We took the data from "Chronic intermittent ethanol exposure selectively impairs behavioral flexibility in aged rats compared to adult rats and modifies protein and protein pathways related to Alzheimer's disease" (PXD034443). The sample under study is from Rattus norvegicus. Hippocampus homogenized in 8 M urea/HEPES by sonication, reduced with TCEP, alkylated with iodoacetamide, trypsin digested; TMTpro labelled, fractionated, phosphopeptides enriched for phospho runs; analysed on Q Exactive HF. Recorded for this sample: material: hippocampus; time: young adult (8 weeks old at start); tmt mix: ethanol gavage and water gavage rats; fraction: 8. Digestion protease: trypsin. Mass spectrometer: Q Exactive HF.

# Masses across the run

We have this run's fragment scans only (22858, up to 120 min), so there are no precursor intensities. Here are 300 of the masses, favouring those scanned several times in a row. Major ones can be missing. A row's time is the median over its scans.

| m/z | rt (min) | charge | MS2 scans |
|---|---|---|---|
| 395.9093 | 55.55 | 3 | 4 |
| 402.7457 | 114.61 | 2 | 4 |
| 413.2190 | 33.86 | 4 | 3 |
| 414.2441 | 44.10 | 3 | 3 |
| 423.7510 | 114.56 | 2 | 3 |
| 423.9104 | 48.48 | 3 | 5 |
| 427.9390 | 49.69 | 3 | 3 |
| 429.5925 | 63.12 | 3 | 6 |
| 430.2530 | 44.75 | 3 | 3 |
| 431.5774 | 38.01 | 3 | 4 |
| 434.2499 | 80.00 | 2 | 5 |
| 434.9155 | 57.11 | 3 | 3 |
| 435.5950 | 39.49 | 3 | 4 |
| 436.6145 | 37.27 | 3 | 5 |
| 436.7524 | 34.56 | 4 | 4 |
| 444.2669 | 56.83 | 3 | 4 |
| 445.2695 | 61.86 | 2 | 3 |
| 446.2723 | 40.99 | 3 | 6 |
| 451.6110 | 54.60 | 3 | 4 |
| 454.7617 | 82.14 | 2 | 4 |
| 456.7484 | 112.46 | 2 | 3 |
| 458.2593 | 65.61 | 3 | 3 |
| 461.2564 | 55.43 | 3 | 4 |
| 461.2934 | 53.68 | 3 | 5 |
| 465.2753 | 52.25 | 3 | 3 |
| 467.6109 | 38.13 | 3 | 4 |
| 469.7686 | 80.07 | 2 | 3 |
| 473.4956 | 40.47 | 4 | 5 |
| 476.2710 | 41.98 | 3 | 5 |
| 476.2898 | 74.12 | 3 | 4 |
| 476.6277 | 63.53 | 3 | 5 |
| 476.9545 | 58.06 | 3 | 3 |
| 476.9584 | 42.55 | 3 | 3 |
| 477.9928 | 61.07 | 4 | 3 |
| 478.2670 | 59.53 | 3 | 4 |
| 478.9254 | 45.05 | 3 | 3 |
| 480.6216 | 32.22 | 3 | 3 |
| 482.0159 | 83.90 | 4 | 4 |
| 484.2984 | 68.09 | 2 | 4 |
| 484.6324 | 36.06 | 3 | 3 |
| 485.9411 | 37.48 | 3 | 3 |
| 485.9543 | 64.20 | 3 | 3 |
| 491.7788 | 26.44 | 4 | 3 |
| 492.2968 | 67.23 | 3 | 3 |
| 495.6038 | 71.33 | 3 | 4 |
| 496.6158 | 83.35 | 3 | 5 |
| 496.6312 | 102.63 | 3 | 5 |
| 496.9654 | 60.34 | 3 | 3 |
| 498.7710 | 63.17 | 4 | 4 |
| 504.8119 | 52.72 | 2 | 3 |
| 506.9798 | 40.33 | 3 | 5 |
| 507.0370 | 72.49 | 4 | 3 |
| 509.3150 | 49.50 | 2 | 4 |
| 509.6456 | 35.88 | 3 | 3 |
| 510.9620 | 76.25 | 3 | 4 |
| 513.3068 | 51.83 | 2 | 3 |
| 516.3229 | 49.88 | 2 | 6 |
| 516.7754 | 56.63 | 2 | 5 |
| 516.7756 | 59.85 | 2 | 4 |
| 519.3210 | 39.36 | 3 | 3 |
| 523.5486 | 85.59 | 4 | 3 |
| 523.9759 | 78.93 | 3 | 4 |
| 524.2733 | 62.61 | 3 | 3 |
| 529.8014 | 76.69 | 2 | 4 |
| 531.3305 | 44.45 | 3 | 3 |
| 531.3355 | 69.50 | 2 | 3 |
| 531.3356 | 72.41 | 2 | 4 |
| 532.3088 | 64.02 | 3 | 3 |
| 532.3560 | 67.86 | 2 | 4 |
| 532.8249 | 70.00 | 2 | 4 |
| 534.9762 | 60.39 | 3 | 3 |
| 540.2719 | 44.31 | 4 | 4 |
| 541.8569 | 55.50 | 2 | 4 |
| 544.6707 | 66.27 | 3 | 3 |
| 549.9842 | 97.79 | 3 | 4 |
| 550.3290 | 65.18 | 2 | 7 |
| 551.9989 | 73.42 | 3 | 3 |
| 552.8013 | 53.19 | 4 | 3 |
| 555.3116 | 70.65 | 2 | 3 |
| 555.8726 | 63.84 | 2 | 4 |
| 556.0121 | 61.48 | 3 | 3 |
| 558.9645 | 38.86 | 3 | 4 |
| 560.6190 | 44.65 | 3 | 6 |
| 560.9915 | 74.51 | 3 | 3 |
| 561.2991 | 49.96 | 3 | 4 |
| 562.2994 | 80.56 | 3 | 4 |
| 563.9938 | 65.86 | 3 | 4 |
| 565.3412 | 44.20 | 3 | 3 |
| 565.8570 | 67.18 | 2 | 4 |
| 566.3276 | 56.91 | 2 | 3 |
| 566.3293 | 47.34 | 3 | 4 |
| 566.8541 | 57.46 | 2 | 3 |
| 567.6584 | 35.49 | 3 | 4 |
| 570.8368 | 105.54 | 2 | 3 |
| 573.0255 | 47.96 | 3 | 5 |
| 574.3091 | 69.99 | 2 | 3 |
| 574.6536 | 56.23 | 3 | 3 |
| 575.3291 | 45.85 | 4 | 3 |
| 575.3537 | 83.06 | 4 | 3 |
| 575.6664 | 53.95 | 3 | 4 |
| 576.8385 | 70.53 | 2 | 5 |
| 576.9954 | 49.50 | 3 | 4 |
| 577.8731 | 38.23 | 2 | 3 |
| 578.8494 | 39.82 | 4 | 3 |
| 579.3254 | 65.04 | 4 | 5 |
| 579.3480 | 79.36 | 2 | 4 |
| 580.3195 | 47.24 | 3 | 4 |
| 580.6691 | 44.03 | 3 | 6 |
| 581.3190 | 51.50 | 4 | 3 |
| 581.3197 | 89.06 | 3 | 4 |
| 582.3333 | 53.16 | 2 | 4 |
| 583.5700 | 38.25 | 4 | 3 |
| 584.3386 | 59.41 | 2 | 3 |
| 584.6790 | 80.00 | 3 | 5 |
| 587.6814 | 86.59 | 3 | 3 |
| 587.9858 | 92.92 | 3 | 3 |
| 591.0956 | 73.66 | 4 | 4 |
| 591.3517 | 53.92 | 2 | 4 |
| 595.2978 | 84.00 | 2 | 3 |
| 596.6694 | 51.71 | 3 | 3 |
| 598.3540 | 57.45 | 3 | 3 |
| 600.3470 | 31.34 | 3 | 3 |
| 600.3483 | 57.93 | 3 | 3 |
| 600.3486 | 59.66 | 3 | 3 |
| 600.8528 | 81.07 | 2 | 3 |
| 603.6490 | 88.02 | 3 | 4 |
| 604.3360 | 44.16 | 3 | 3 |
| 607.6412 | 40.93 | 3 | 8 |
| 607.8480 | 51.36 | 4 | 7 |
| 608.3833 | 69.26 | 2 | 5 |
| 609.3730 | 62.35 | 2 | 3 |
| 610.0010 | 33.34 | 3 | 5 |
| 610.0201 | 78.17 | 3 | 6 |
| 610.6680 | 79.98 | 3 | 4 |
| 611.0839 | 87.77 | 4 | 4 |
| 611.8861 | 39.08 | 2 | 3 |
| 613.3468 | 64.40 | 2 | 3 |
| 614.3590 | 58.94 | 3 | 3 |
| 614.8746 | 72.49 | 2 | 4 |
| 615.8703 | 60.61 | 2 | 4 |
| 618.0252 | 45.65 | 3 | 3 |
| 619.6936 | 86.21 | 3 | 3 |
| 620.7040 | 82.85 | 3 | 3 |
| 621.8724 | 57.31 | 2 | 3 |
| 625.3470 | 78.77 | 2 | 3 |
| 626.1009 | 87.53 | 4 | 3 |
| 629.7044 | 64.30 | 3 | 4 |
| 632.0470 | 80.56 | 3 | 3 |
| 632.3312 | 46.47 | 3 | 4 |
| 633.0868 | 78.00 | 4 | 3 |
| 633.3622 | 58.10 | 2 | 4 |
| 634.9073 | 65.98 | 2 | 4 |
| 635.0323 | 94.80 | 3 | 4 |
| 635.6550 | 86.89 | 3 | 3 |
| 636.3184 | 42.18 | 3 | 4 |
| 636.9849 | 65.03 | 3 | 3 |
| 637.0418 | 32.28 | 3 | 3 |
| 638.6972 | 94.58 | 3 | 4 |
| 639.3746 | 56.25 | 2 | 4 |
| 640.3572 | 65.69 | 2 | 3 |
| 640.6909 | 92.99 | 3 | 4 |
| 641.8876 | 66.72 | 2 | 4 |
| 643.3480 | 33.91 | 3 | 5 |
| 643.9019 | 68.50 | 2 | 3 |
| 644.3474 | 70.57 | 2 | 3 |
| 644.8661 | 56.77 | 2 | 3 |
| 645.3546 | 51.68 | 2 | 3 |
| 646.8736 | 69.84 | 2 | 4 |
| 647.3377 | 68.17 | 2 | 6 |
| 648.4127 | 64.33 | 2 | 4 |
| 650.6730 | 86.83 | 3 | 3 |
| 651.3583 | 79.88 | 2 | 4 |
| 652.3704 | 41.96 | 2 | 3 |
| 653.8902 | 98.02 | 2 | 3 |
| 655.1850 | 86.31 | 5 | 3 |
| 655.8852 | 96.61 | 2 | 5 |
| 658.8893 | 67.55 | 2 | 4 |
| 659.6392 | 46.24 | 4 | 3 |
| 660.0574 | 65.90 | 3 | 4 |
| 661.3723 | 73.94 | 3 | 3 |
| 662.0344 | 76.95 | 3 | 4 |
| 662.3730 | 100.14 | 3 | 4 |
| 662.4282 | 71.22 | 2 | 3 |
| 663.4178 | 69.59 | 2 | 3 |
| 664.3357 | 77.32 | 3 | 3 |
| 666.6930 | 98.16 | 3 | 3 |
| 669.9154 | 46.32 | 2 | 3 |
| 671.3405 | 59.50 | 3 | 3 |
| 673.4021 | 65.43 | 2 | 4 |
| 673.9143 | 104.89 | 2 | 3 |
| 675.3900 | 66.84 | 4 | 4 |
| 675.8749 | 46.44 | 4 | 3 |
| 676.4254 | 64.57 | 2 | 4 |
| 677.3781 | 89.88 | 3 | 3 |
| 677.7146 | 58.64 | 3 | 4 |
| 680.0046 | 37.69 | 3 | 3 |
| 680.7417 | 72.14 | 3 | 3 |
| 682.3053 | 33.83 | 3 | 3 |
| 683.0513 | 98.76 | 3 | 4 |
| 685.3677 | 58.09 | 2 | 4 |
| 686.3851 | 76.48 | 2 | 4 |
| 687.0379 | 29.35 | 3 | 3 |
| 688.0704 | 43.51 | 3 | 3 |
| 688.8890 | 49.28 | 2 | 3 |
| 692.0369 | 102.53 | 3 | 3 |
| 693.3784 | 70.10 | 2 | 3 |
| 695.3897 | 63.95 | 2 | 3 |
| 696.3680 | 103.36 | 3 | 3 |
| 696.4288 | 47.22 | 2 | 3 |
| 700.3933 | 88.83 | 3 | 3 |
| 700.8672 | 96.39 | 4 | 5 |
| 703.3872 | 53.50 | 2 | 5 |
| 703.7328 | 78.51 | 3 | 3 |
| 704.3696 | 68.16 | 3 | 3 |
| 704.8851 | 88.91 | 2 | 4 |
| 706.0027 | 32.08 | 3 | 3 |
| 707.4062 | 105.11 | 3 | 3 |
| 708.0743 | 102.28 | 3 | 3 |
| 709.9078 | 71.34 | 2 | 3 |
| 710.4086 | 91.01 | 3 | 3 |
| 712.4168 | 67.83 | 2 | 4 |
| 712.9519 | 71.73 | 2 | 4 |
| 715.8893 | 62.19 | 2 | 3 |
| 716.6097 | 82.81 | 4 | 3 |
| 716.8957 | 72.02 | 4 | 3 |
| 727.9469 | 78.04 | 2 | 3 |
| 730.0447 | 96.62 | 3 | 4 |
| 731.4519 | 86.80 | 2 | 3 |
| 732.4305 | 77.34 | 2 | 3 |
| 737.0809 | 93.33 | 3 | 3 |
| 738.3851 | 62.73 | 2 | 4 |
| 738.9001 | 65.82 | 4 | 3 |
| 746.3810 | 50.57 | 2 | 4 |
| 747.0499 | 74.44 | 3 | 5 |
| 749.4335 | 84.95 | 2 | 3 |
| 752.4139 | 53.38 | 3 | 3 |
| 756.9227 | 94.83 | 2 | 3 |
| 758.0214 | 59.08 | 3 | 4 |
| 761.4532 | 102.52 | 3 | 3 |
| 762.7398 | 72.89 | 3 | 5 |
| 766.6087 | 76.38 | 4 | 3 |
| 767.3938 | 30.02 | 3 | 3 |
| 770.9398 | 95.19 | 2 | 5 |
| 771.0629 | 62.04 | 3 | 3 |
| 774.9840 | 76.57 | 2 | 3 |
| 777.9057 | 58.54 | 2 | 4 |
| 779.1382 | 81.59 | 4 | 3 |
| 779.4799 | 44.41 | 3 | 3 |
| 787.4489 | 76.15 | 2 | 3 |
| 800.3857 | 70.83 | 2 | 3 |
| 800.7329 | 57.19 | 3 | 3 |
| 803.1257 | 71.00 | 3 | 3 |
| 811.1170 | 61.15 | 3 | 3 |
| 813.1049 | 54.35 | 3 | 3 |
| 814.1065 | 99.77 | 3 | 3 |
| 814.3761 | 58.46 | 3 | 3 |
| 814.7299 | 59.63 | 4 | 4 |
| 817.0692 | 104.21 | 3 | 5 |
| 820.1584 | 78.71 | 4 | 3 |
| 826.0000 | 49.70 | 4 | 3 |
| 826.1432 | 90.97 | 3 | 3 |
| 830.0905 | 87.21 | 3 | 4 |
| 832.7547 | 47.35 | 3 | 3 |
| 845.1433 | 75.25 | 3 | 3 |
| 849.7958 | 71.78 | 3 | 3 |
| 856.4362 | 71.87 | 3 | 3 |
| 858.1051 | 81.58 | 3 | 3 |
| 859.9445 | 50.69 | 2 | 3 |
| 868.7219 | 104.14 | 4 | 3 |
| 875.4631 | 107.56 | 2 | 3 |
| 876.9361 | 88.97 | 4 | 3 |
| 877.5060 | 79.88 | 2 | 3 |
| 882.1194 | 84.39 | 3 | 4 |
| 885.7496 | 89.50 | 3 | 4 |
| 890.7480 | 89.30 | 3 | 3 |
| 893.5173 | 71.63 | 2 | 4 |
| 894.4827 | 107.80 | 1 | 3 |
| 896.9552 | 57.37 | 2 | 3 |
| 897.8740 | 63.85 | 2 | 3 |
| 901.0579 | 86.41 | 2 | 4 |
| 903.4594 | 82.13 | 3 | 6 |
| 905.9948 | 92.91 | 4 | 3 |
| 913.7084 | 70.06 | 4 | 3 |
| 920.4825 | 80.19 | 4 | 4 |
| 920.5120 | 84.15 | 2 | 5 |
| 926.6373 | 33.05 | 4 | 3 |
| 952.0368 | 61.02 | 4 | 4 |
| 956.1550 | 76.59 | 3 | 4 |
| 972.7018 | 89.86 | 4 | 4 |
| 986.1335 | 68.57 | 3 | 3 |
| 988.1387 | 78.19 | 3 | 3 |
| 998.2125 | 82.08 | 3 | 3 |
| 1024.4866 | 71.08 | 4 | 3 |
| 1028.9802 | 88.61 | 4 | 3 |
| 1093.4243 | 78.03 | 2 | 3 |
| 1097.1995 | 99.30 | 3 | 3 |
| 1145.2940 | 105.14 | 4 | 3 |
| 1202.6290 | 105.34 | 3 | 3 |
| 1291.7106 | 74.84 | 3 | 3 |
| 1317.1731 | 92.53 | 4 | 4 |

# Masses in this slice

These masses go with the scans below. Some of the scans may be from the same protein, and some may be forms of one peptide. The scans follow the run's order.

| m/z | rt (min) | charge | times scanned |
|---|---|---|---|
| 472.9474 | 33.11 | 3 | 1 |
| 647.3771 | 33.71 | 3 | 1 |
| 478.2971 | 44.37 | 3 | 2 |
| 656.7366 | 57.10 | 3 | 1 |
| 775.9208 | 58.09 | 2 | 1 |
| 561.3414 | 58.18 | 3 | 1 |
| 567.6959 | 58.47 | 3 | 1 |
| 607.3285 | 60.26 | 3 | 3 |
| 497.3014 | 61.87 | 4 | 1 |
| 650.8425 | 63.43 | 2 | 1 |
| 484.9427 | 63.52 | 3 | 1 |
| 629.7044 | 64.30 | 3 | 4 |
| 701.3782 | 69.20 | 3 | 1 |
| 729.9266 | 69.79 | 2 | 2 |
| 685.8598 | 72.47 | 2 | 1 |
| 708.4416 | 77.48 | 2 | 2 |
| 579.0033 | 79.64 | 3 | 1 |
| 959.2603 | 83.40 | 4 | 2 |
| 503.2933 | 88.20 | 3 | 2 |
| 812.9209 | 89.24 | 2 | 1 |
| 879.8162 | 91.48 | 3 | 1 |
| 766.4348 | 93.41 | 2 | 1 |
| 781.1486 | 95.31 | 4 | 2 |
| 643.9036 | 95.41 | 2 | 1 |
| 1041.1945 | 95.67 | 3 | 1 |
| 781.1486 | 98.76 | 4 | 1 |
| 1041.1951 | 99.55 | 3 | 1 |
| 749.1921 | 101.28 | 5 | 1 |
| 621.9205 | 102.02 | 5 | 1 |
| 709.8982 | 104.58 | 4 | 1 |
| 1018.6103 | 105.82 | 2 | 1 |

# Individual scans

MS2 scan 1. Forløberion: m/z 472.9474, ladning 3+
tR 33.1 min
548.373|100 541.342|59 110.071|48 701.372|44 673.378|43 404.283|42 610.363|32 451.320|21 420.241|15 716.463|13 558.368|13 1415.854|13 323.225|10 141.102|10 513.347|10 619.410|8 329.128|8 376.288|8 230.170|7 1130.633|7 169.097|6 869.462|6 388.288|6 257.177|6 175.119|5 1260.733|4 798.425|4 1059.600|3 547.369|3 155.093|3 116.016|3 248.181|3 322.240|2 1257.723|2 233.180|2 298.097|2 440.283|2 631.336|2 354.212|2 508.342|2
Ranking:
1. [+304.2071]-VHC[+57.0215]PAPK[+304.2071]: 99%
Identified fragments: 110.071 (imm(H)), 141.102 (internal-PA-CO), 169.097 (internal-PA), 298.097 (internal-HC[+57.0215]), 329.128 (internal-C[+57.0215]PA), 376.288 (a1+), 404.283 (b1+), 451.320 (y1+), 513.347 (a2+), 541.342 (b2+), 548.373 (y2+), 619.410 (y3+), 673.378 (a3+), 701.372 (b3+), 716.463 (y4+), 798.425 (b4+), 869.462 (b5+)

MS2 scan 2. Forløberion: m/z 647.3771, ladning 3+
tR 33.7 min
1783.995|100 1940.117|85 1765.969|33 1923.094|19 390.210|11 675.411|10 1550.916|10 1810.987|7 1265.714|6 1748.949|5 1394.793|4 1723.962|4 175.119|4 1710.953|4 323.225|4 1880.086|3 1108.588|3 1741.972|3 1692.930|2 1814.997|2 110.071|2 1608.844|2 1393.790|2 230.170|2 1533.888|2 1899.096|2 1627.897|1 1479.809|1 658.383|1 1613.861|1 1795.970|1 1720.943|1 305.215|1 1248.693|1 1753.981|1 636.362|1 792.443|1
Ranking:
1. [+304.2071]-RVDQLK[+304.2071]SDQSR: 90%
Identified fragments: 175.119 (y1+), 305.215 (intact tag), 390.210 (y3+), 658.383 (b3-NH3+), 675.411 (b3+), 1248.693 (y8-NH3+), 1265.714 (y8+), 1479.809 (y10+), 1533.888 (b8-NH3+), 1550.916 (b8+), 1940.117 (precursor+)

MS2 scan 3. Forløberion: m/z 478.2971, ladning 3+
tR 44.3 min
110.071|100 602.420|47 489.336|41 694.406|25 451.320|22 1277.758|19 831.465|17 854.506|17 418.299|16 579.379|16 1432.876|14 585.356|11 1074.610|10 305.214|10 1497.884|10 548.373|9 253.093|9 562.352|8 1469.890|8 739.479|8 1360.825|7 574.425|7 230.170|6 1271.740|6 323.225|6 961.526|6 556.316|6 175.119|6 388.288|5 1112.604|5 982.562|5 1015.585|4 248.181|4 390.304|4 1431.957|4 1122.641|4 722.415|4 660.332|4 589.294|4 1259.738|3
Ranking:
1. [+304.2071]-IALHN[+0.9840]QK[+304.2071]: 99%
Identified fragments: 110.071 (imm(H)), 253.093 (internal-HN[+0.9840]), 305.214 (intact tag), 390.304 (a1+), 418.299 (b1+), 451.320 (y1+), 489.336 (b2+), 562.352 (y2-NH3+), 574.425 (a3+), 579.379 (y2+), 602.420 (b3+), 694.406 (y3+), 739.479 (b4+), 831.465 (y4+), 854.506 (b5+), 982.562 (b6+), 1015.585 (y6+), 1432.876 (precursor+)

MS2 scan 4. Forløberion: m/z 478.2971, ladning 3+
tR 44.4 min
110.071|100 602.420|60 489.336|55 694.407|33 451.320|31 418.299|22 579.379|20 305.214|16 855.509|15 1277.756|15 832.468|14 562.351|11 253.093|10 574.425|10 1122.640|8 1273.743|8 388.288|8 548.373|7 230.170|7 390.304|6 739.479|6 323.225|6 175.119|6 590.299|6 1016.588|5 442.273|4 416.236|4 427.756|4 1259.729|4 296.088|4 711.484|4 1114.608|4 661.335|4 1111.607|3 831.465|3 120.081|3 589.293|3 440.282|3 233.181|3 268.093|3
The same precursor as scan 3 and at about the same time. Shared peaks include scan 3's b1+, b2+, b3+, b4+, y1+, y2+, y3+ and y4+.
Ranking:
1. [+304.2071]-IALHN[+0.9840]QK[+304.2071]: 99%
Identified fragments: 110.071 (imm(H)), 253.093 (internal-HN[+0.9840]), 305.214 (intact tag), 390.304 (a1+), 416.236 (y4++), 418.299 (b1+), 427.756 (b5++), 451.320 (y1+), 489.336 (b2+), 562.351 (y2-NH3+), 574.425 (a3+), 579.379 (y2+), 602.420 (b3+), 694.407 (y3+), 711.484 (a4+), 739.479 (b4+), 831.465 (y4+)

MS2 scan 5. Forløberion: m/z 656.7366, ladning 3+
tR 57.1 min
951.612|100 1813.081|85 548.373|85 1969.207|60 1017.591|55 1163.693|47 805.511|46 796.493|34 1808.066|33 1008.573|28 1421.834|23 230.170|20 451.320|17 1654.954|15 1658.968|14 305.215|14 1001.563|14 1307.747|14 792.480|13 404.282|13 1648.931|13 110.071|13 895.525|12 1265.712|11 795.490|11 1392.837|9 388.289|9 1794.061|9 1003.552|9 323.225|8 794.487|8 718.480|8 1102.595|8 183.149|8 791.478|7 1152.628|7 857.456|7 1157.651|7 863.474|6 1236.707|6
Ranking:
1. [+304.2071]-VK[+304.2071]DPN[+0.9840]SGLPK[+304.2071]: 99%
Identified fragments: 305.215 (intact tag), 404.282 (b1+), 451.320 (y1+), 548.373 (y2+), 718.480 (y4+), 805.511 (y5+), 951.612 (b3+), 1017.591 (y7+), 1163.693 (b5+), 1307.747 (b7+)

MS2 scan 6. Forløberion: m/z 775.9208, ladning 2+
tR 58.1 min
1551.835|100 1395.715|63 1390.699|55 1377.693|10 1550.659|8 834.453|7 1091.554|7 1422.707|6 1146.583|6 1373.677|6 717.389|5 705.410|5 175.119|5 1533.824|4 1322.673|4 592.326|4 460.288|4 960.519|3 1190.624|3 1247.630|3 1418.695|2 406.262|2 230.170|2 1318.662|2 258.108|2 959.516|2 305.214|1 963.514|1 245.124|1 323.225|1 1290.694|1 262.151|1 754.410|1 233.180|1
Ranking:
1. [+304.2071]-TGELEQEVVSR: 90%
Identified fragments: 175.119 (y1+), 245.124 (y2-NH3+), 262.151 (y2+), 305.214 (intact tag), 406.262 (b1+), 460.288 (y4+), 592.326 (b3+), 705.410 (b4+), 717.389 (y6+), 834.453 (b5+), 959.516 (y8+), 1091.554 (b7+), 1190.624 (b8+)

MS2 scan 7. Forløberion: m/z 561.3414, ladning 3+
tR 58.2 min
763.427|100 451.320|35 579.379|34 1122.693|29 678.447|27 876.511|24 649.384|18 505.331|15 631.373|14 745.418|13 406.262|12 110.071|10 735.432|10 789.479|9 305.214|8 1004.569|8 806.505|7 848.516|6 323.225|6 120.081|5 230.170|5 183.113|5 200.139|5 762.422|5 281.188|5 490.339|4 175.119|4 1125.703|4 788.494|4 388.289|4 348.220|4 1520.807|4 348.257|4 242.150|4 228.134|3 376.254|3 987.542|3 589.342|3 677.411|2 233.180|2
Ranking:
1. [+304.2071]-TVGSNIQVQK[+304.2071]: 99%
Identified fragments: 200.139 (internal-NI-CO), 228.134 (internal-NI), 242.150 (internal-IQ), 305.214 (intact tag), 406.262 (b1+), 451.320 (y1+), 505.331 (b2+), 579.379 (y2+), 589.342 (y8++), 631.373 (b4-H2O+), 649.384 (b4+), 678.447 (y3+), 735.432 (a5+), 745.418 (b5-H2O+), 763.427 (b5+), 788.494 (y4-H2O+), 789.479 (y4-NH3+), 806.505 (y4+), 848.516 (a6+), 876.511 (b6+), 987.542 (b7-NH3+), 1004.569 (b7+)

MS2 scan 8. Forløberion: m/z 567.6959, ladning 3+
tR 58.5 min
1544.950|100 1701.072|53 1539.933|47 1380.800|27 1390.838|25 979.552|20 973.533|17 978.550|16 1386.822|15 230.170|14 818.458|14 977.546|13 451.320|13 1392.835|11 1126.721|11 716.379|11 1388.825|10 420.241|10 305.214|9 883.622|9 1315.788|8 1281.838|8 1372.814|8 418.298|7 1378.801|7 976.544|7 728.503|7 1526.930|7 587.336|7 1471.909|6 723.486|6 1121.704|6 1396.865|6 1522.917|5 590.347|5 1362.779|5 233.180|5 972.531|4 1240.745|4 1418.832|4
Ranking:
1. [+304.2071]-DGILDK[+304.2071]K[+304.2071]: 85%
2. another sequence or form: 15%
Identified fragments: 305.214 (intact tag), 420.241 (b1+), 451.320 (y1+), 590.347 (b3+), 818.458 (b5+), 883.622 (y2+), 1281.838 (y6+), 1701.072 (precursor+)

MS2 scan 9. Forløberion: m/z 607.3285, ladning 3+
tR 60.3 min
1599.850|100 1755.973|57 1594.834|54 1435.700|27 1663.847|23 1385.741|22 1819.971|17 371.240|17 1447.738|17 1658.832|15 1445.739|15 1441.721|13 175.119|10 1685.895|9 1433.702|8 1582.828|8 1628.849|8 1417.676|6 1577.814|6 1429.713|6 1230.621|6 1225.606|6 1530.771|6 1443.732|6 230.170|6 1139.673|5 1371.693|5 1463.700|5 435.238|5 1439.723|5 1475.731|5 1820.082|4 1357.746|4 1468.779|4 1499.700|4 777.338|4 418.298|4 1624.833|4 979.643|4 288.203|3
Ranking:
1. [+304.2071]-LK[+304.2071]EC[+57.0215]MDM[+15.9949]LR: 90%
Identified fragments: 175.119 (y1+), 288.203 (y2+), 371.240 (y3-CH4SO+), 418.298 (b1+), 435.238 (y3+), 777.338 (y6-CH4SO+), 979.643 (b3+), 1139.673 (b4+), 1357.746 (a6+), 1385.741 (b6+), 1468.779 (b7-CH4SO+), 1819.971 (precursor+)

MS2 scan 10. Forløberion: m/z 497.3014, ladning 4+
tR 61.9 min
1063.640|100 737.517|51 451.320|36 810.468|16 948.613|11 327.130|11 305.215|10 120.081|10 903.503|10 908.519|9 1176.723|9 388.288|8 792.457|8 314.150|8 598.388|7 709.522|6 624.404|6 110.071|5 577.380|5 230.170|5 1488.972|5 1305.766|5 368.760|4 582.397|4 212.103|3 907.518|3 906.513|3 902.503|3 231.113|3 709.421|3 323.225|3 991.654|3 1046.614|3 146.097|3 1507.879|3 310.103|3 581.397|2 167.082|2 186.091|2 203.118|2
Ranking:
1. [+304.2071]-K[+304.2071]PNDIET[-18.0106]FK[+304.2071]: 85%
2. [+304.2071]-K[+304.2071]PNDIE[-18.0106]TFK[+304.2071]: 5%
Positional isomers that this scan does not fully resolve.
Identified fragments (first sequence): 120.081 (imm(F)), 203.118 (internal-T[-18.0106]F-CO), 212.103 (internal-PN), 231.113 (internal-T[-18.0106]F), 305.215 (intact tag), 327.130 (internal-PND), 451.320 (y1+), 598.388 (y2+), 709.522 (a1+), 737.517 (b1+), 792.457 (y4-H2O+), 810.468 (y4+), 948.613 (b3+), 1046.614 (b4-NH3+), 1063.640 (b4+), 1176.723 (b5+), 1305.766 (b6+)

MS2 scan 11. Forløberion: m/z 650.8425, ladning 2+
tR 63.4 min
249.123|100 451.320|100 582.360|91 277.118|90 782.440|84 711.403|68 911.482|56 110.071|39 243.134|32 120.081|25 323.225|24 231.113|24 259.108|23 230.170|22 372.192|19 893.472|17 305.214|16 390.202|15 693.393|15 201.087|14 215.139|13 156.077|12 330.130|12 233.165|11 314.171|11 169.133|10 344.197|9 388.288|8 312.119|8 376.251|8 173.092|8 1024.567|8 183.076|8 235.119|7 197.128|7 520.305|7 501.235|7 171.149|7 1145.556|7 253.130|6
Ranking:
1. EFIEAEMK[+304.2071]: 99%
Identified fragments: 120.081 (imm(F)), 173.092 (internal-EA-CO), 183.076 (internal-EA-H2O), 201.087 (internal-EA), 215.139 (internal-IE-CO), 243.134 (internal-IE), 249.123 (a2+), 259.108 (b2-H2O+), 277.118 (b2+), 305.214 (intact tag), 312.119 (internal-EAE-H2O), 314.171 (internal-IEA), 330.130 (internal-EAE), 372.192 (b3-H2O+), 390.202 (b3+), 451.320 (y1+), 501.235 (b4-H2O+), 582.360 (y2+), 693.393 (y3-H2O+), 711.403 (y3+), 782.440 (y4+), 893.472 (y5-H2O+), 911.482 (y5+), 1024.567 (y6+)

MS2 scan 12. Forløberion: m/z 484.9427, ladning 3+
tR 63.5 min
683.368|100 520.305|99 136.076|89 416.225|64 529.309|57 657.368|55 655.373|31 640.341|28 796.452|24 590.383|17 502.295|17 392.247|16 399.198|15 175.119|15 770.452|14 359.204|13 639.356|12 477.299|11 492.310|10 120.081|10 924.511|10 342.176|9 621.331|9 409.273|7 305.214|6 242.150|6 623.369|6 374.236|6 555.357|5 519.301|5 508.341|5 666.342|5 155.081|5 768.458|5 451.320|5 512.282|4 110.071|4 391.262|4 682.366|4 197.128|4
Ranking:
1. [+304.2071]-SQYLQLGPSR: 99%
Identified fragments: 136.076 (imm(Y)), 155.081 (internal-GP), 175.119 (y1+), 242.150 (internal-LQ), 305.214 (intact tag), 342.176 (y3-NH3+), 359.204 (y3+), 392.247 (b1+), 399.198 (y4-NH3+), 416.225 (y4+), 492.310 (a2+), 502.295 (b2-H2O+), 512.282 (y5-NH3+), 520.305 (b2+), 529.309 (y5+), 639.356 (y6-H2O+), 640.341 (y6-NH3+), 655.373 (a3+), 657.368 (y6+), 666.342 (b3-NH3+), 683.368 (b3+), 768.458 (a4+), 770.452 (y7+), 796.452 (b4+), 924.511 (b5+)

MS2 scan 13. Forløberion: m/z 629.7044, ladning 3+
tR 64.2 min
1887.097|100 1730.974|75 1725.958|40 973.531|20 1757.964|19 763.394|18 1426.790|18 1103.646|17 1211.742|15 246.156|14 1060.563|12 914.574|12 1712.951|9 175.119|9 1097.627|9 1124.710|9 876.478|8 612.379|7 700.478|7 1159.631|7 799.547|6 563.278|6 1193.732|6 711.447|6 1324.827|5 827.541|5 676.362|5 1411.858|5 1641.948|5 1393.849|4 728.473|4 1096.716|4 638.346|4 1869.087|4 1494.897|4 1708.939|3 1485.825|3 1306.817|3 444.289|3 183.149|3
Ranking:
1. [+304.2071]-RPAVVSPLSLSTEAR: 99%
Identified fragments: 175.119 (y1+), 246.156 (y2+), 563.278 (y5+), 612.379 (b3-NH3+), 676.362 (y6+), 700.478 (a4+), 711.447 (b4-NH3+), 728.473 (b4+), 763.394 (y7+), 799.547 (a5+), 827.541 (b5+), 876.478 (y8+), 914.574 (b6+), 973.531 (y9+), 1060.563 (y10+), 1096.716 (a8+), 1124.710 (b8+), 1159.631 (y11+), 1193.732 (b9-H2O+), 1211.742 (b9+), 1306.817 (b10-H2O+), 1324.827 (b10+), 1393.849 (b11-H2O+), 1411.858 (b11+), 1426.790 (y14+), 1494.897 (b12-H2O+), 1641.948 (b13+), 1887.097 (precursor+)

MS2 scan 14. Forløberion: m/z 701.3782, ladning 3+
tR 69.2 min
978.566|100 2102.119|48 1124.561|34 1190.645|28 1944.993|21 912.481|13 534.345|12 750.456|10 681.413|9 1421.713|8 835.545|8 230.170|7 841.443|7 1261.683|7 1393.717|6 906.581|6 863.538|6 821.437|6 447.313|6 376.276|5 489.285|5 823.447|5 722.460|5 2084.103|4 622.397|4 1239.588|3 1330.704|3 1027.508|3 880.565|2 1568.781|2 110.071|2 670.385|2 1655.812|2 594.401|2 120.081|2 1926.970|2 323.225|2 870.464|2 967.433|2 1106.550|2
Ranking: none found

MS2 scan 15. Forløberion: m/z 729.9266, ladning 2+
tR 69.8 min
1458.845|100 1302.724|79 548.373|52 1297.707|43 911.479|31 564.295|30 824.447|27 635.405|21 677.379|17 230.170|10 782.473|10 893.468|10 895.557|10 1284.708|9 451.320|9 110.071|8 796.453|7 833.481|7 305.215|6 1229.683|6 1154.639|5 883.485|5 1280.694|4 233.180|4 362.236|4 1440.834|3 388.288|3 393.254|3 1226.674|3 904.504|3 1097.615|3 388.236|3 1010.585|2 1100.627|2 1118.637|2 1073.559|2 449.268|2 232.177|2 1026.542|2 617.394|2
Ranking:
1. [+304.2071]-GSDLFSPK[+304.2071]: 99%
Identified fragments: 305.215 (intact tag), 362.236 (b1+), 449.268 (b2+), 451.320 (y1+), 548.373 (y2+), 564.295 (b3+), 617.394 (y3-H2O+), 635.405 (y3+), 677.379 (b4+), 782.473 (y4+), 796.453 (a5+), 824.447 (b5+), 883.485 (a6+), 893.468 (b6-H2O+), 895.557 (y5+), 911.479 (b6+), 1010.585 (y6+), 1097.615 (y7+), 1458.845 (precursor+)

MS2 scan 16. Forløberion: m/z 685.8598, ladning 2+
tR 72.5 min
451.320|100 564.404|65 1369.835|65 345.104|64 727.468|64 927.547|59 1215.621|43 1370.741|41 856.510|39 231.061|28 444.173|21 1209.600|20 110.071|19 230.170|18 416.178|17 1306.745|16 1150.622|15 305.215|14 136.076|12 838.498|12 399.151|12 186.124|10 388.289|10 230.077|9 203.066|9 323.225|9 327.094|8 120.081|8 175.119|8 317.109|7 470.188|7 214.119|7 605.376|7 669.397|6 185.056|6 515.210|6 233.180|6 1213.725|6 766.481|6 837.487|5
Ranking:
1. DDNVAEYLK[+304.2071]: 99%
Identified fragments: 136.076 (imm(Y)), 186.124 (internal-NV-CO), 203.066 (a2+), 214.119 (internal-NV), 230.077 (internal-DN), 231.061 (b2+), 305.215 (intact tag), 317.109 (a3+), 327.094 (b3-H2O+), 345.104 (b3+), 416.178 (a4+), 444.173 (b4+), 451.320 (y1+), 515.210 (b5+), 564.404 (y2+), 727.468 (y3+), 838.498 (y4-H2O+), 856.510 (y4+), 927.547 (y5+)

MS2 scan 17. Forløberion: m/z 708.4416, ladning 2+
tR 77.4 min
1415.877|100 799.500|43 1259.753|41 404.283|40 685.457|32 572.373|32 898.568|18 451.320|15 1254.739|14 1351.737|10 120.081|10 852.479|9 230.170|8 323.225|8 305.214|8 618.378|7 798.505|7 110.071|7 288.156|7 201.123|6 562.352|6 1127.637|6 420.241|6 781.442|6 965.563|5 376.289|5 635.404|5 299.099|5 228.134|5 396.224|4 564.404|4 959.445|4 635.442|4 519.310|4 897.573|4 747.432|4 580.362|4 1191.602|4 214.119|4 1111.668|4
Ranking:
1. [+304.2071]-DVVYALK[+304.2071]: 90%
Identified fragments: 305.214 (intact tag), 420.241 (b1+), 451.320 (y1+), 519.310 (b2+), 564.404 (y2+), 618.378 (b3+), 635.442 (y3+), 781.442 (b4+), 798.505 (y4+), 852.479 (b5+), 897.573 (y5+), 965.563 (b6+), 1415.877 (precursor+)

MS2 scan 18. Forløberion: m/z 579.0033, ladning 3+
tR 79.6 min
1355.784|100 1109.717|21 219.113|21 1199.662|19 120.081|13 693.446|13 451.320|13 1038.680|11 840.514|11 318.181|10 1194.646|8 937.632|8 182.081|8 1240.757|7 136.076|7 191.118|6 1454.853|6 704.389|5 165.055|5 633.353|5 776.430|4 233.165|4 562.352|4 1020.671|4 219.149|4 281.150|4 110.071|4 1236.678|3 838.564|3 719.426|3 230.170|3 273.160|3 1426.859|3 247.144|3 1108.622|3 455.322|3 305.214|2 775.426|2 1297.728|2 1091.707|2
Ranking:
1. [+304.2071]-K[+304.2071]TVTAMDVVY: 99%
Identified fragments: 136.076 (imm(Y)), 182.081 (y1+), 281.150 (y2+), 305.214 (intact tag), 838.564 (b2+), 937.632 (b3+), 1020.671 (b4-H2O+), 1038.680 (b4+), 1091.707 (b5-H2O+), 1109.717 (b5+), 1240.757 (b6+), 1355.784 (b7+), 1426.859 (a8+), 1454.853 (b8+)

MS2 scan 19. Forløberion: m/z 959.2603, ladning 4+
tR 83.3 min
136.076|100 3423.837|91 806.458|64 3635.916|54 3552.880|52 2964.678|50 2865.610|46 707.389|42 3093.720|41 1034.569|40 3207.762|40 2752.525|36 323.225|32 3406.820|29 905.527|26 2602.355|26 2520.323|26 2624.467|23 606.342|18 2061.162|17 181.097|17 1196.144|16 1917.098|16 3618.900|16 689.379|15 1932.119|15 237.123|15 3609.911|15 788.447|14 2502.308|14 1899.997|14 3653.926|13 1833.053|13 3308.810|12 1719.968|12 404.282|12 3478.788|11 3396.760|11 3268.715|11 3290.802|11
Ranking: none found

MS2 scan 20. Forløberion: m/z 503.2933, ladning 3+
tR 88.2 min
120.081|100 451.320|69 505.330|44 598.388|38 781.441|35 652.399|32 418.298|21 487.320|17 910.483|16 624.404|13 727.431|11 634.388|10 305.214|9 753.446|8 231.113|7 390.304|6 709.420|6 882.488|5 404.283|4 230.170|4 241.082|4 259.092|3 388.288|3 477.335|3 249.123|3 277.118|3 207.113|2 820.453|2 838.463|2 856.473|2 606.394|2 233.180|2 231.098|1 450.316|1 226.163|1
Ranking:
1. [+304.2071]-LSFEEFK[+304.2071]: 99%
Identified fragments: 120.081 (imm(F)), 226.163 (y1++), 231.098 (internal-EE-CO), 241.082 (internal-EE-H2O), 249.123 (internal-FE-CO), 259.092 (internal-EE), 277.118 (internal-FE), 305.214 (intact tag), 390.304 (a1+), 418.298 (b1+), 451.320 (y1+), 477.335 (a2+), 487.320 (b2-H2O+), 505.330 (b2+), 598.388 (y2+), 624.404 (a3+), 634.388 (b3-H2O+), 652.399 (b3+), 709.420 (y3-H2O+), 727.431 (y3+), 753.446 (a4+), 781.441 (b4+), 838.463 (y4-H2O+), 856.473 (y4+), 882.488 (a5+), 910.483 (b5+)

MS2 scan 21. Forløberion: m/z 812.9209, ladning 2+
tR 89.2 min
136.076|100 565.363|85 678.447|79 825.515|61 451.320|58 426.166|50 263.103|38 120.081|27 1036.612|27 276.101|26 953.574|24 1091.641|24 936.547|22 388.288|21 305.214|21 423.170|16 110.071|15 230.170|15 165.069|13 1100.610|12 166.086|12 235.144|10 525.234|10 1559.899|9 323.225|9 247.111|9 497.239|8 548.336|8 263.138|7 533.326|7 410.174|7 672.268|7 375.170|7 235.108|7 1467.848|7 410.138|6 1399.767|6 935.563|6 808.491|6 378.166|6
Ranking:
1. FDYVM[+15.9949]QFLNK[+304.2071]: 99%
Identified fragments: 120.081 (imm(F)), 136.076 (imm(Y)), 235.108 (a2+), 235.144 (internal-YV-CO), 247.111 (internal-VM[+15.9949]), 263.103 (b2+), 263.138 (internal-YV), 276.101 (internal-M[+15.9949]Q), 305.214 (intact tag), 375.170 (internal-VM[+15.9949]Q), 378.166 (internal-DYV), 410.174 (internal-YVM[+15.9949]), 423.170 (internal-M[+15.9949]QF), 426.166 (b3+), 451.320 (y1+), 497.239 (a4+), 525.234 (b4+), 548.336 (y2-NH3+), 565.363 (y2+), 672.268 (b5+), 678.447 (y3+), 808.491 (y4-NH3+), 825.515 (y4+), 936.547 (y5-NH3+), 953.574 (y5+), 1036.612 (y6-CH4SO+), 1100.610 (y6+)

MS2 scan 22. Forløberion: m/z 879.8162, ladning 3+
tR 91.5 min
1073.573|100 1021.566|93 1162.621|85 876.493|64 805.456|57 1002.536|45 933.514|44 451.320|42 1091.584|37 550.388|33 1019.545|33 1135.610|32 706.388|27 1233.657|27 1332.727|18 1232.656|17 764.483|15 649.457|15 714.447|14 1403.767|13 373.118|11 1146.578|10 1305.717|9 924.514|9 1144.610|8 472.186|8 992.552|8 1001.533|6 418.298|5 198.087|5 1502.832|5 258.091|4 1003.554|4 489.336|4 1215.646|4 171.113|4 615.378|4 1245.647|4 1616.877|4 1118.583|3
Ranking:
1. [+304.2071]-LAGC[+57.0215]VAGSAAAVAVNPC[+57.0215]DVVK[+304.2071]: 99%
Identified fragments: 171.113 (internal-VA), 258.091 (internal-PC[+57.0215]), 373.118 (internal-PC[+57.0215]D), 418.298 (b1+), 451.320 (y1+), 472.186 (internal-PC[+57.0215]DV), 489.336 (b2+), 550.388 (y2+), 649.457 (y3+), 706.388 (b4+), 764.483 (y4+), 805.456 (b5+), 876.493 (b6+), 924.514 (y5+), 933.514 (b7+), 1002.536 (b8-H2O+), 1003.554 (y6-H2O+), 1021.566 (y6+), 1073.573 (b9-H2O+), 1091.584 (b9+), 1118.583 (y7-NH3+), 1135.610 (y7+), 1144.610 (b10-H2O+), 1162.621 (b10+), 1215.646 (b11-H2O+), 1233.657 (b11+), 1305.717 (y9+), 1332.727 (b12+), 1403.767 (b13+), 1502.832 (b14+), 1616.877 (b15+)

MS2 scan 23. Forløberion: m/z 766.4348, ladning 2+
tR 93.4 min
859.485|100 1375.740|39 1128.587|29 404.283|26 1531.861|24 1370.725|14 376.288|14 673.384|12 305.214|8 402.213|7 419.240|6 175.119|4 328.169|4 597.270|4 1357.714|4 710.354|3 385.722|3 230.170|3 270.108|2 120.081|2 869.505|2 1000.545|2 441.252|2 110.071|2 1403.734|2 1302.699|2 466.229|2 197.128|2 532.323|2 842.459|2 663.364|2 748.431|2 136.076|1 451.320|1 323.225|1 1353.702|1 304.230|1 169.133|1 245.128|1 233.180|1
Ranking:
1. [+304.2071]-VPGDPVMIPFR: 99%
Identified fragments: 120.081 (imm(F)), 169.133 (internal-PV-CO), 175.119 (y1+), 197.128 (internal-PV), 245.128 (internal-PF), 270.108 (internal-PGD), 305.214 (intact tag), 328.169 (internal-PVM), 376.288 (a1+), 402.213 (y3-NH3+), 404.283 (b1+), 419.240 (y3+), 441.252 (internal-PVMI), 466.229 (internal-PGDPV), 532.323 (y4+), 597.270 (internal-PGDPVM), 663.364 (y5+), 673.384 (b4+), 842.459 (y7-NH3+), 859.485 (y7+), 869.505 (b6+), 1000.545 (b7+), 1128.587 (y10+), 1531.861 (precursor+)

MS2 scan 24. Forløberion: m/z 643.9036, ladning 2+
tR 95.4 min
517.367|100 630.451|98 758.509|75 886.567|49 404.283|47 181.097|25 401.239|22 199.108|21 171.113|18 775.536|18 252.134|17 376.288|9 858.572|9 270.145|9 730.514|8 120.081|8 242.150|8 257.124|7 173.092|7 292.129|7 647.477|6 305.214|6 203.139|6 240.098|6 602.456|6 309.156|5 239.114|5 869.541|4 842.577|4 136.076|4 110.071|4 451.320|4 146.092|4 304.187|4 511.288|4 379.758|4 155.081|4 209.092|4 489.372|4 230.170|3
Ranking:
1. [+304.2071]-VIIQQPTAL: 99%
Identified fragments: 155.081 (internal-TA-H2O), 171.113 (internal-PT-CO), 173.092 (internal-TA), 181.097 (internal-PT-H2O), 199.108 (internal-PT), 203.139 (y2+), 242.150 (internal-IQ), 252.134 (internal-PTA-H2O), 257.124 (internal-QQ), 270.145 (internal-PTA), 304.187 (y3+), 305.214 (intact tag), 376.288 (a1+), 401.239 (y4+), 404.283 (b1+), 489.372 (a2+), 511.288 (y5-H2O+), 517.367 (b2+), 602.456 (a3+), 630.451 (b3+), 730.514 (a4+), 758.509 (b4+), 858.572 (a5+), 869.541 (b5-NH3+), 886.567 (b5+)

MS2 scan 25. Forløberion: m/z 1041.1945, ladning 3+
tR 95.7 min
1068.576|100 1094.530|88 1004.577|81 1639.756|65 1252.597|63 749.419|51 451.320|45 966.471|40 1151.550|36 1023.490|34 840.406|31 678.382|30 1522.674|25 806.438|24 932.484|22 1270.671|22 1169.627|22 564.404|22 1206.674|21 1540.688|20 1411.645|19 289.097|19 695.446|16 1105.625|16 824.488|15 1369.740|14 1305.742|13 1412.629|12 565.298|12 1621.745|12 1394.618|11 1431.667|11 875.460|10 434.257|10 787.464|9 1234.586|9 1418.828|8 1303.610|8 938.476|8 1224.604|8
Ranking:
1. [+304.2071]-EMLAGC[+57.0215]GAGTC[+57.0215]QVIVTTPM[+15.9949]EMLK[+304.2071]: 99%
Identified fragments: 289.097 (internal-C[+57.0215]Q), 434.257 (b1+), 451.320 (y1+), 564.404 (y2+), 565.298 (b2+), 678.382 (b3+), 695.446 (y3+), 749.419 (b4+), 806.438 (b5+), 824.488 (y4+), 938.476 (a6+), 966.471 (b6+), 1004.577 (y6-CH4SO+), 1023.490 (b7+), 1068.576 (y6+), 1094.530 (b8+), 1105.625 (y7-CH4SO+), 1151.550 (b9+), 1169.627 (y7+), 1206.674 (y8-CH4SO+), 1224.604 (a10+), 1234.586 (b10-H2O+), 1252.597 (b10+), 1270.671 (y8+), 1305.742 (y9-CH4SO+), 1369.740 (y9+), 1394.618 (b11-H2O+), 1412.629 (b11+), 1418.828 (y10-CH4SO+), 1522.674 (b12-H2O+), 1540.688 (b12+), 1621.745 (b13-H2O+), 1639.756 (b13+)

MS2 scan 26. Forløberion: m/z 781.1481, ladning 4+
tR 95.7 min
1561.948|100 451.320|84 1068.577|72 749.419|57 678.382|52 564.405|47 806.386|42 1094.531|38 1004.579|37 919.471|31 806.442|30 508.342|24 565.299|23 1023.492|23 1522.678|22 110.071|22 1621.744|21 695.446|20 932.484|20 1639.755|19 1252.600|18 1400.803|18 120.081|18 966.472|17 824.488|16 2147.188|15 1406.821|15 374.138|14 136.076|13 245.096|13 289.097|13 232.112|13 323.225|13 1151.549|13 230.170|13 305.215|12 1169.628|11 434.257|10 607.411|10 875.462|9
Same neutral mass as scan 25, at another charge and at about the same time. Recurring here: scan 25's b10+, b13+, y1+, y2+, y3+, y4+, y6+ and y7+.
Ranking:
1. [+304.2071]-EMLAGC[+57.0215]GAGTC[+57.0215]QVIVTTPM[+15.9949]EMLK[+304.2071]: 99%
Identified fragments: 245.096 (internal-PM[+15.9949]), 289.097 (internal-C[+57.0215]Q), 305.215 (intact tag), 374.138 (internal-PM[+15.9949]E), 434.257 (b1+), 451.320 (y1+), 564.405 (y2+), 565.299 (b2+), 678.382 (b3+), 695.446 (y3+), 749.419 (b4+), 806.442 (b5+), 824.488 (y4+), 966.472 (b6+), 1004.579 (y6-CH4SO+), 1023.492 (b7+), 1068.577 (y6+), 1094.531 (b8+), 1151.549 (b9+), 1169.628 (y7+), 1252.600 (b10+), 1522.678 (b12-H2O+), 1621.744 (b13-H2O+), 1639.755 (b13+)

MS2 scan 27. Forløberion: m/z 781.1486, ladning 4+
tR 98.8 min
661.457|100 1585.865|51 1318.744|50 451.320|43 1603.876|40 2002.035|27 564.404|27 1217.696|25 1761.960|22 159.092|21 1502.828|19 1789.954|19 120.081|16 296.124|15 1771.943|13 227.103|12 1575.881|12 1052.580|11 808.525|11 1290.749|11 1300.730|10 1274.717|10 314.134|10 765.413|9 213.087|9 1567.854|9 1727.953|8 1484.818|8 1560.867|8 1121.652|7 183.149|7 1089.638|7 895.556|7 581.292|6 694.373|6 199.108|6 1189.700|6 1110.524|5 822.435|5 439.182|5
Ranking:
1. [+304.2071]-EM[+15.9949]LAGC[+57.0215]GAGTC[+57.0215]QVIVTTPMEMLK[+304.2071]: 90%
Identified fragments: 451.320 (y1+), 564.404 (y2+), 581.292 (b2+), 694.373 (b3+), 765.413 (b4+), 822.435 (b5+), 1052.580 (y6+), 1110.524 (b8+)

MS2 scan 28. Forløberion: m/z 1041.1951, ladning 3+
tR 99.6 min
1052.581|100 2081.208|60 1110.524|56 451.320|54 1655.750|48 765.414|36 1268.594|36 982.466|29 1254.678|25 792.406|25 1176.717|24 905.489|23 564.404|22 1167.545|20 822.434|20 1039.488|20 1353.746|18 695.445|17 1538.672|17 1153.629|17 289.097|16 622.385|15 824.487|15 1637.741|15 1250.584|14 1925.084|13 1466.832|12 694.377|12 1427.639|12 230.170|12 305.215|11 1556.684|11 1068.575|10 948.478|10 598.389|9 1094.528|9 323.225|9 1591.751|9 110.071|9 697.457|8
The same neutral mass as scan 26, in a different charge state, but 4 min later. A modification may sit on another residue here, which would move the fragments between the two sites. Recurring here: that scan's y1+, y2+, y3+ and y4+.
Ranking:
1. [+304.2071]-EM[+15.9949]LAGC[+57.0215]GAGTC[+57.0215]QVIVTTPMEMLK[+304.2071]: 99%
Identified fragments: 289.097 (internal-C[+57.0215]Q), 305.215 (intact tag), 451.320 (y1+), 564.404 (y2+), 694.377 (b3+), 695.445 (y3+), 765.414 (b4+), 822.434 (b5+), 824.487 (y4+), 982.466 (b6+), 1039.488 (b7+), 1052.581 (y6+), 1110.524 (b8+), 1153.629 (y7+), 1167.545 (b9+), 1250.584 (b10-H2O+), 1254.678 (y8+), 1268.594 (b10+), 1353.746 (y9+), 1466.832 (y10+), 1538.672 (b12-H2O+), 1556.684 (b12+), 1591.751 (b13-CH4SO+), 1637.741 (b13-H2O+), 1655.750 (b13+)

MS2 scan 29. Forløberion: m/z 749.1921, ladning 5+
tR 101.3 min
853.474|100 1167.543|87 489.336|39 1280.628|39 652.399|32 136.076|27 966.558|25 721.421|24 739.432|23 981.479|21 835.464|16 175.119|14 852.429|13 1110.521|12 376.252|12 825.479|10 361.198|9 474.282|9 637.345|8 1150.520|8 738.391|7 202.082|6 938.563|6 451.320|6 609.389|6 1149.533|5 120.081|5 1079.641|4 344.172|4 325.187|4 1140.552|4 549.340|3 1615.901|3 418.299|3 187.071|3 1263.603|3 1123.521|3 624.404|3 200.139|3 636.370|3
Ranking:
1. [+304.2071]-LMSSNSTDLPLNIEC[+57.0215]FMNDK[+304.2071]DVSAK[+304.2071]: 90%
Identified fragments: 120.081 (imm(F)), 418.299 (b1+), 451.320 (y1+), 549.340 (b2+), 609.389 (y3+), 636.370 (b3+), 1123.521 (b8-NH3+), 1140.552 (b8+), 1615.901 (y9+)

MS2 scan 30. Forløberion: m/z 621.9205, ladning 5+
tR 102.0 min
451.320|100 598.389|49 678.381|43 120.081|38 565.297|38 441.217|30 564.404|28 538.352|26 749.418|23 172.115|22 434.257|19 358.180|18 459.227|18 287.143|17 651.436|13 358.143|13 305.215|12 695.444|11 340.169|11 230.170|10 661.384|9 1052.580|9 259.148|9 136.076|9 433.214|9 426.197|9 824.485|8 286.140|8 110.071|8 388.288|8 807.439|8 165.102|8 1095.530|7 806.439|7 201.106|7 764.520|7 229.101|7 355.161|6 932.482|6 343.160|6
Against scan 25, the neutral mass is about 16.00 Da lighter. Shared peaks include scan 25's b2+, b3+, b4+, b5+, y1+, y2+, y3+ and y4+. Shifted by that mass: scan 25's y6+ to 1052.580.
Ranking:
1. [+304.2071]-EMLAGC[+57.0215]GAGTC[+57.0215]QVIVTTPMEMLK[+304.2071]: 90%
Identified fragments: 201.106 (internal-PM-CO), 229.101 (internal-PM), 305.215 (intact tag), 358.143 (internal-PME), 434.257 (b1+), 451.320 (y1+), 564.404 (y2+), 565.297 (b2+), 678.381 (b3+), 695.444 (y3+), 749.418 (b4+), 806.439 (b5+), 824.485 (y4+), 1052.580 (y6+)

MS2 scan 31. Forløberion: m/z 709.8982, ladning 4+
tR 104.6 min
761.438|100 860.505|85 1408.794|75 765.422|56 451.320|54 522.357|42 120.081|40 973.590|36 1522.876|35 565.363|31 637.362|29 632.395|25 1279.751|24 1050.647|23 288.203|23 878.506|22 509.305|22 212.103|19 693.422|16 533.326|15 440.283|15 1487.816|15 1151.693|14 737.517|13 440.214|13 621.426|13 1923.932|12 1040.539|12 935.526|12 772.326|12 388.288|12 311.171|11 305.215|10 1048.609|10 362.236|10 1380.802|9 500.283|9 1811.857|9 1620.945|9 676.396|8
Ranking:
1. [+304.2071]-DIVEVLFTQPNVELNQQNK[+304.2071]: 99%
Identified fragments: 120.081 (imm(F)), 212.103 (internal-PN), 305.215 (intact tag), 311.171 (internal-PNV), 440.214 (internal-PNVE), 451.320 (y1+), 533.326 (b2+), 565.363 (y2+), 632.395 (b3+), 676.396 (y3-NH3+), 693.422 (y3+), 761.438 (b4+), 860.505 (b5+), 935.526 (y5+), 973.590 (b6+), 1048.609 (y6+), 1487.816 (y10+)

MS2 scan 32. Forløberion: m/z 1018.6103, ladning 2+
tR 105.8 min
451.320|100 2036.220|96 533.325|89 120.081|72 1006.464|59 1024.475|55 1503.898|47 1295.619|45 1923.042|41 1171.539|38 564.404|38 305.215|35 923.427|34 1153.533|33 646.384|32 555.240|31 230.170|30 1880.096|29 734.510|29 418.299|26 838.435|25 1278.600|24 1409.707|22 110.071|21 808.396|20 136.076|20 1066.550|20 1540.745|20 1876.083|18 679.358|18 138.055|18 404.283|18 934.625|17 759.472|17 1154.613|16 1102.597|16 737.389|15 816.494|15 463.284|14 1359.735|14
Ranking:
1. [+304.2071]-LDPETLESLGLIK[+304.2071]: 99%
Identified fragments: 305.215 (intact tag), 418.299 (b1+), 451.320 (y1+), 533.325 (b2+), 564.404 (y2+), 734.510 (y4+), 934.625 (y6+), 1102.597 (b7+), 1359.735 (b10+), 1503.898 (y11+), 2036.220 (precursor+)

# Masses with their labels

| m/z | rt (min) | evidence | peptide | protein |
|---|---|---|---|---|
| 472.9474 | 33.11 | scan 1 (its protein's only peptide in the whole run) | [+304.2071]-VHC[+57.0215]PAPK[+304.2071] | Plxna3 (rests on one peptide) |
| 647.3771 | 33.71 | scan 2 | [+304.2071]-RVDQLK[+304.2071]SDQSR | KRT1 of Homo sapiens (or a close relative), a contaminant |
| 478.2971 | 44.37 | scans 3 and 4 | [+304.2071]-IALHN[+0.9840]QK[+304.2071] | Crtc1 |
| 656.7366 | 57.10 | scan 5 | [+304.2071]-VK[+304.2071]DPN[+0.9840]SGLPK[+304.2071] | Dbnl |
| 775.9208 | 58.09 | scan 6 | [+304.2071]-TGELEQEVVSR | Dbnl |
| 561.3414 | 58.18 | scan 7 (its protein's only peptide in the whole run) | [+304.2071]-TVGSNIQVQK[+304.2071] | Ophn1 (rests on one peptide) |
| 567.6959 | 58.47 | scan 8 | [+304.2071]-DGILDK[+304.2071]K[+304.2071] | Adgrb3 |
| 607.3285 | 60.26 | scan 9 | [+304.2071]-LK[+304.2071]EC[+57.0215]MDM[+15.9949]LR | Gls |
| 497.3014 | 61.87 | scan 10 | [+304.2071]-K[+304.2071]PNDIET[-18.0106]FK[+304.2071] (site uncertain) | Lgi1 |
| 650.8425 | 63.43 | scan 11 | EFIEAEMK[+304.2071] | Nnt |
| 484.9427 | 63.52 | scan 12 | [+304.2071]-SQYLQLGPSR | Crtc1 |
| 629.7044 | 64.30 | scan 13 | [+304.2071]-RPAVVSPLSLSTEAR | Crtc1 |
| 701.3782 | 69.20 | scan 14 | unknown | - |
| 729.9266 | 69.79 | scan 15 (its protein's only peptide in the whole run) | [+304.2071]-GSDLFSPK[+304.2071] | Vps45 (rests on one peptide) |
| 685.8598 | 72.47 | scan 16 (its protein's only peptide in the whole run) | DDNVAEYLK[+304.2071] | Tmcc2 (rests on one peptide) |
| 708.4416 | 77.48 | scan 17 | [+304.2071]-DVVYALK[+304.2071] | H4c2 |
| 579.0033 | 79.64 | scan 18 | [+304.2071]-K[+304.2071]TVTAMDVVY | H4c2 |
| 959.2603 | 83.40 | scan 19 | unknown | - |
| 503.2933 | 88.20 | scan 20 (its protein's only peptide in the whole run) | [+304.2071]-LSFEEFK[+304.2071] | Necab1 (rests on one peptide) |
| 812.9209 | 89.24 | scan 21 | FDYVM[+15.9949]QFLNK[+304.2071] | Gls |
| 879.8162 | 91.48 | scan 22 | [+304.2071]-LAGC[+57.0215]VAGSAAAVAVNPC[+57.0215]DVVK[+304.2071] | Slc25a22 |
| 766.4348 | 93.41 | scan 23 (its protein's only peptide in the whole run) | [+304.2071]-VPGDPVMIPFR | Tanc1 (rests on one peptide) |
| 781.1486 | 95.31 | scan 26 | [+304.2071]-EMLAGC[+57.0215]GAGTC[+57.0215]QVIVTTPM[+15.9949]EMLK[+304.2071] | Slc25a22 |
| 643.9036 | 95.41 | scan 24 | [+304.2071]-VIIQQPTAL | Adgrb3 |
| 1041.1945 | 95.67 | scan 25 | [+304.2071]-EMLAGC[+57.0215]GAGTC[+57.0215]QVIVTTPM[+15.9949]EMLK[+304.2071] | Slc25a22 |
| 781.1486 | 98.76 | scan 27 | [+304.2071]-EM[+15.9949]LAGC[+57.0215]GAGTC[+57.0215]QVIVTTPMEMLK[+304.2071] | Slc25a22 |
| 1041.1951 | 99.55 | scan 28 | [+304.2071]-EM[+15.9949]LAGC[+57.0215]GAGTC[+57.0215]QVIVTTPMEMLK[+304.2071] | Slc25a22 |
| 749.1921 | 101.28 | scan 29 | [+304.2071]-LMSSNSTDLPLNIEC[+57.0215]FMNDK[+304.2071]DVSAK[+304.2071] | Hsph1 |
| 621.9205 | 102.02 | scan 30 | [+304.2071]-EMLAGC[+57.0215]GAGTC[+57.0215]QVIVTTPMEMLK[+304.2071] | Slc25a22 |
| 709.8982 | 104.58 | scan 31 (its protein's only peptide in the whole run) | [+304.2071]-DIVEVLFTQPNVELNQQNK[+304.2071] | Ostf1 (rests on one peptide) |
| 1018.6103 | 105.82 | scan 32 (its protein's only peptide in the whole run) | [+304.2071]-LDPETLESLGLIK[+304.2071] | Thoc2 (rests on one peptide) |

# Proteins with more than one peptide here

- Scans 3, 4, 12 and 13: 3 peptides of CREB-regulated transcription coactivator 1 (Crtc1, Q157S1). These scans cover residues 14-20, 48-57 and 303-317 of its 630 residues.
- Scans 5 and 6: 2 peptides of Drebrin-like protein (Dbnl, Q9JHL4). These scans cover residues 69-78 and 240-250 of its 436 residues.
- Scans 8 and 24: 2 peptides of Adhesion G protein-coupled receptor B3 (Adgrb3, D4A831). These scans cover residues 1051-1057 and 1248-1256 of its 1522 residues.
- Scans 9 and 21: 2 peptides of Glutaminase kidney isoform, mitochondrial (Gls, P13264). These scans cover residues 180-188 and 360-369 of its 674 residues.
- Scans 17 and 18: 2 peptides of Histone H4 (H4c2, P62804). These scans cover residues 80-92 of its 103 residues.
- Scans 22, 25, 26, 27, 28 and 30: 2 peptides of Mitochondrial glutamate carrier 1 (Slc25a22, A0A0G2K5L2). These scans cover residues 106-128 and 230-250 of its 323 residues.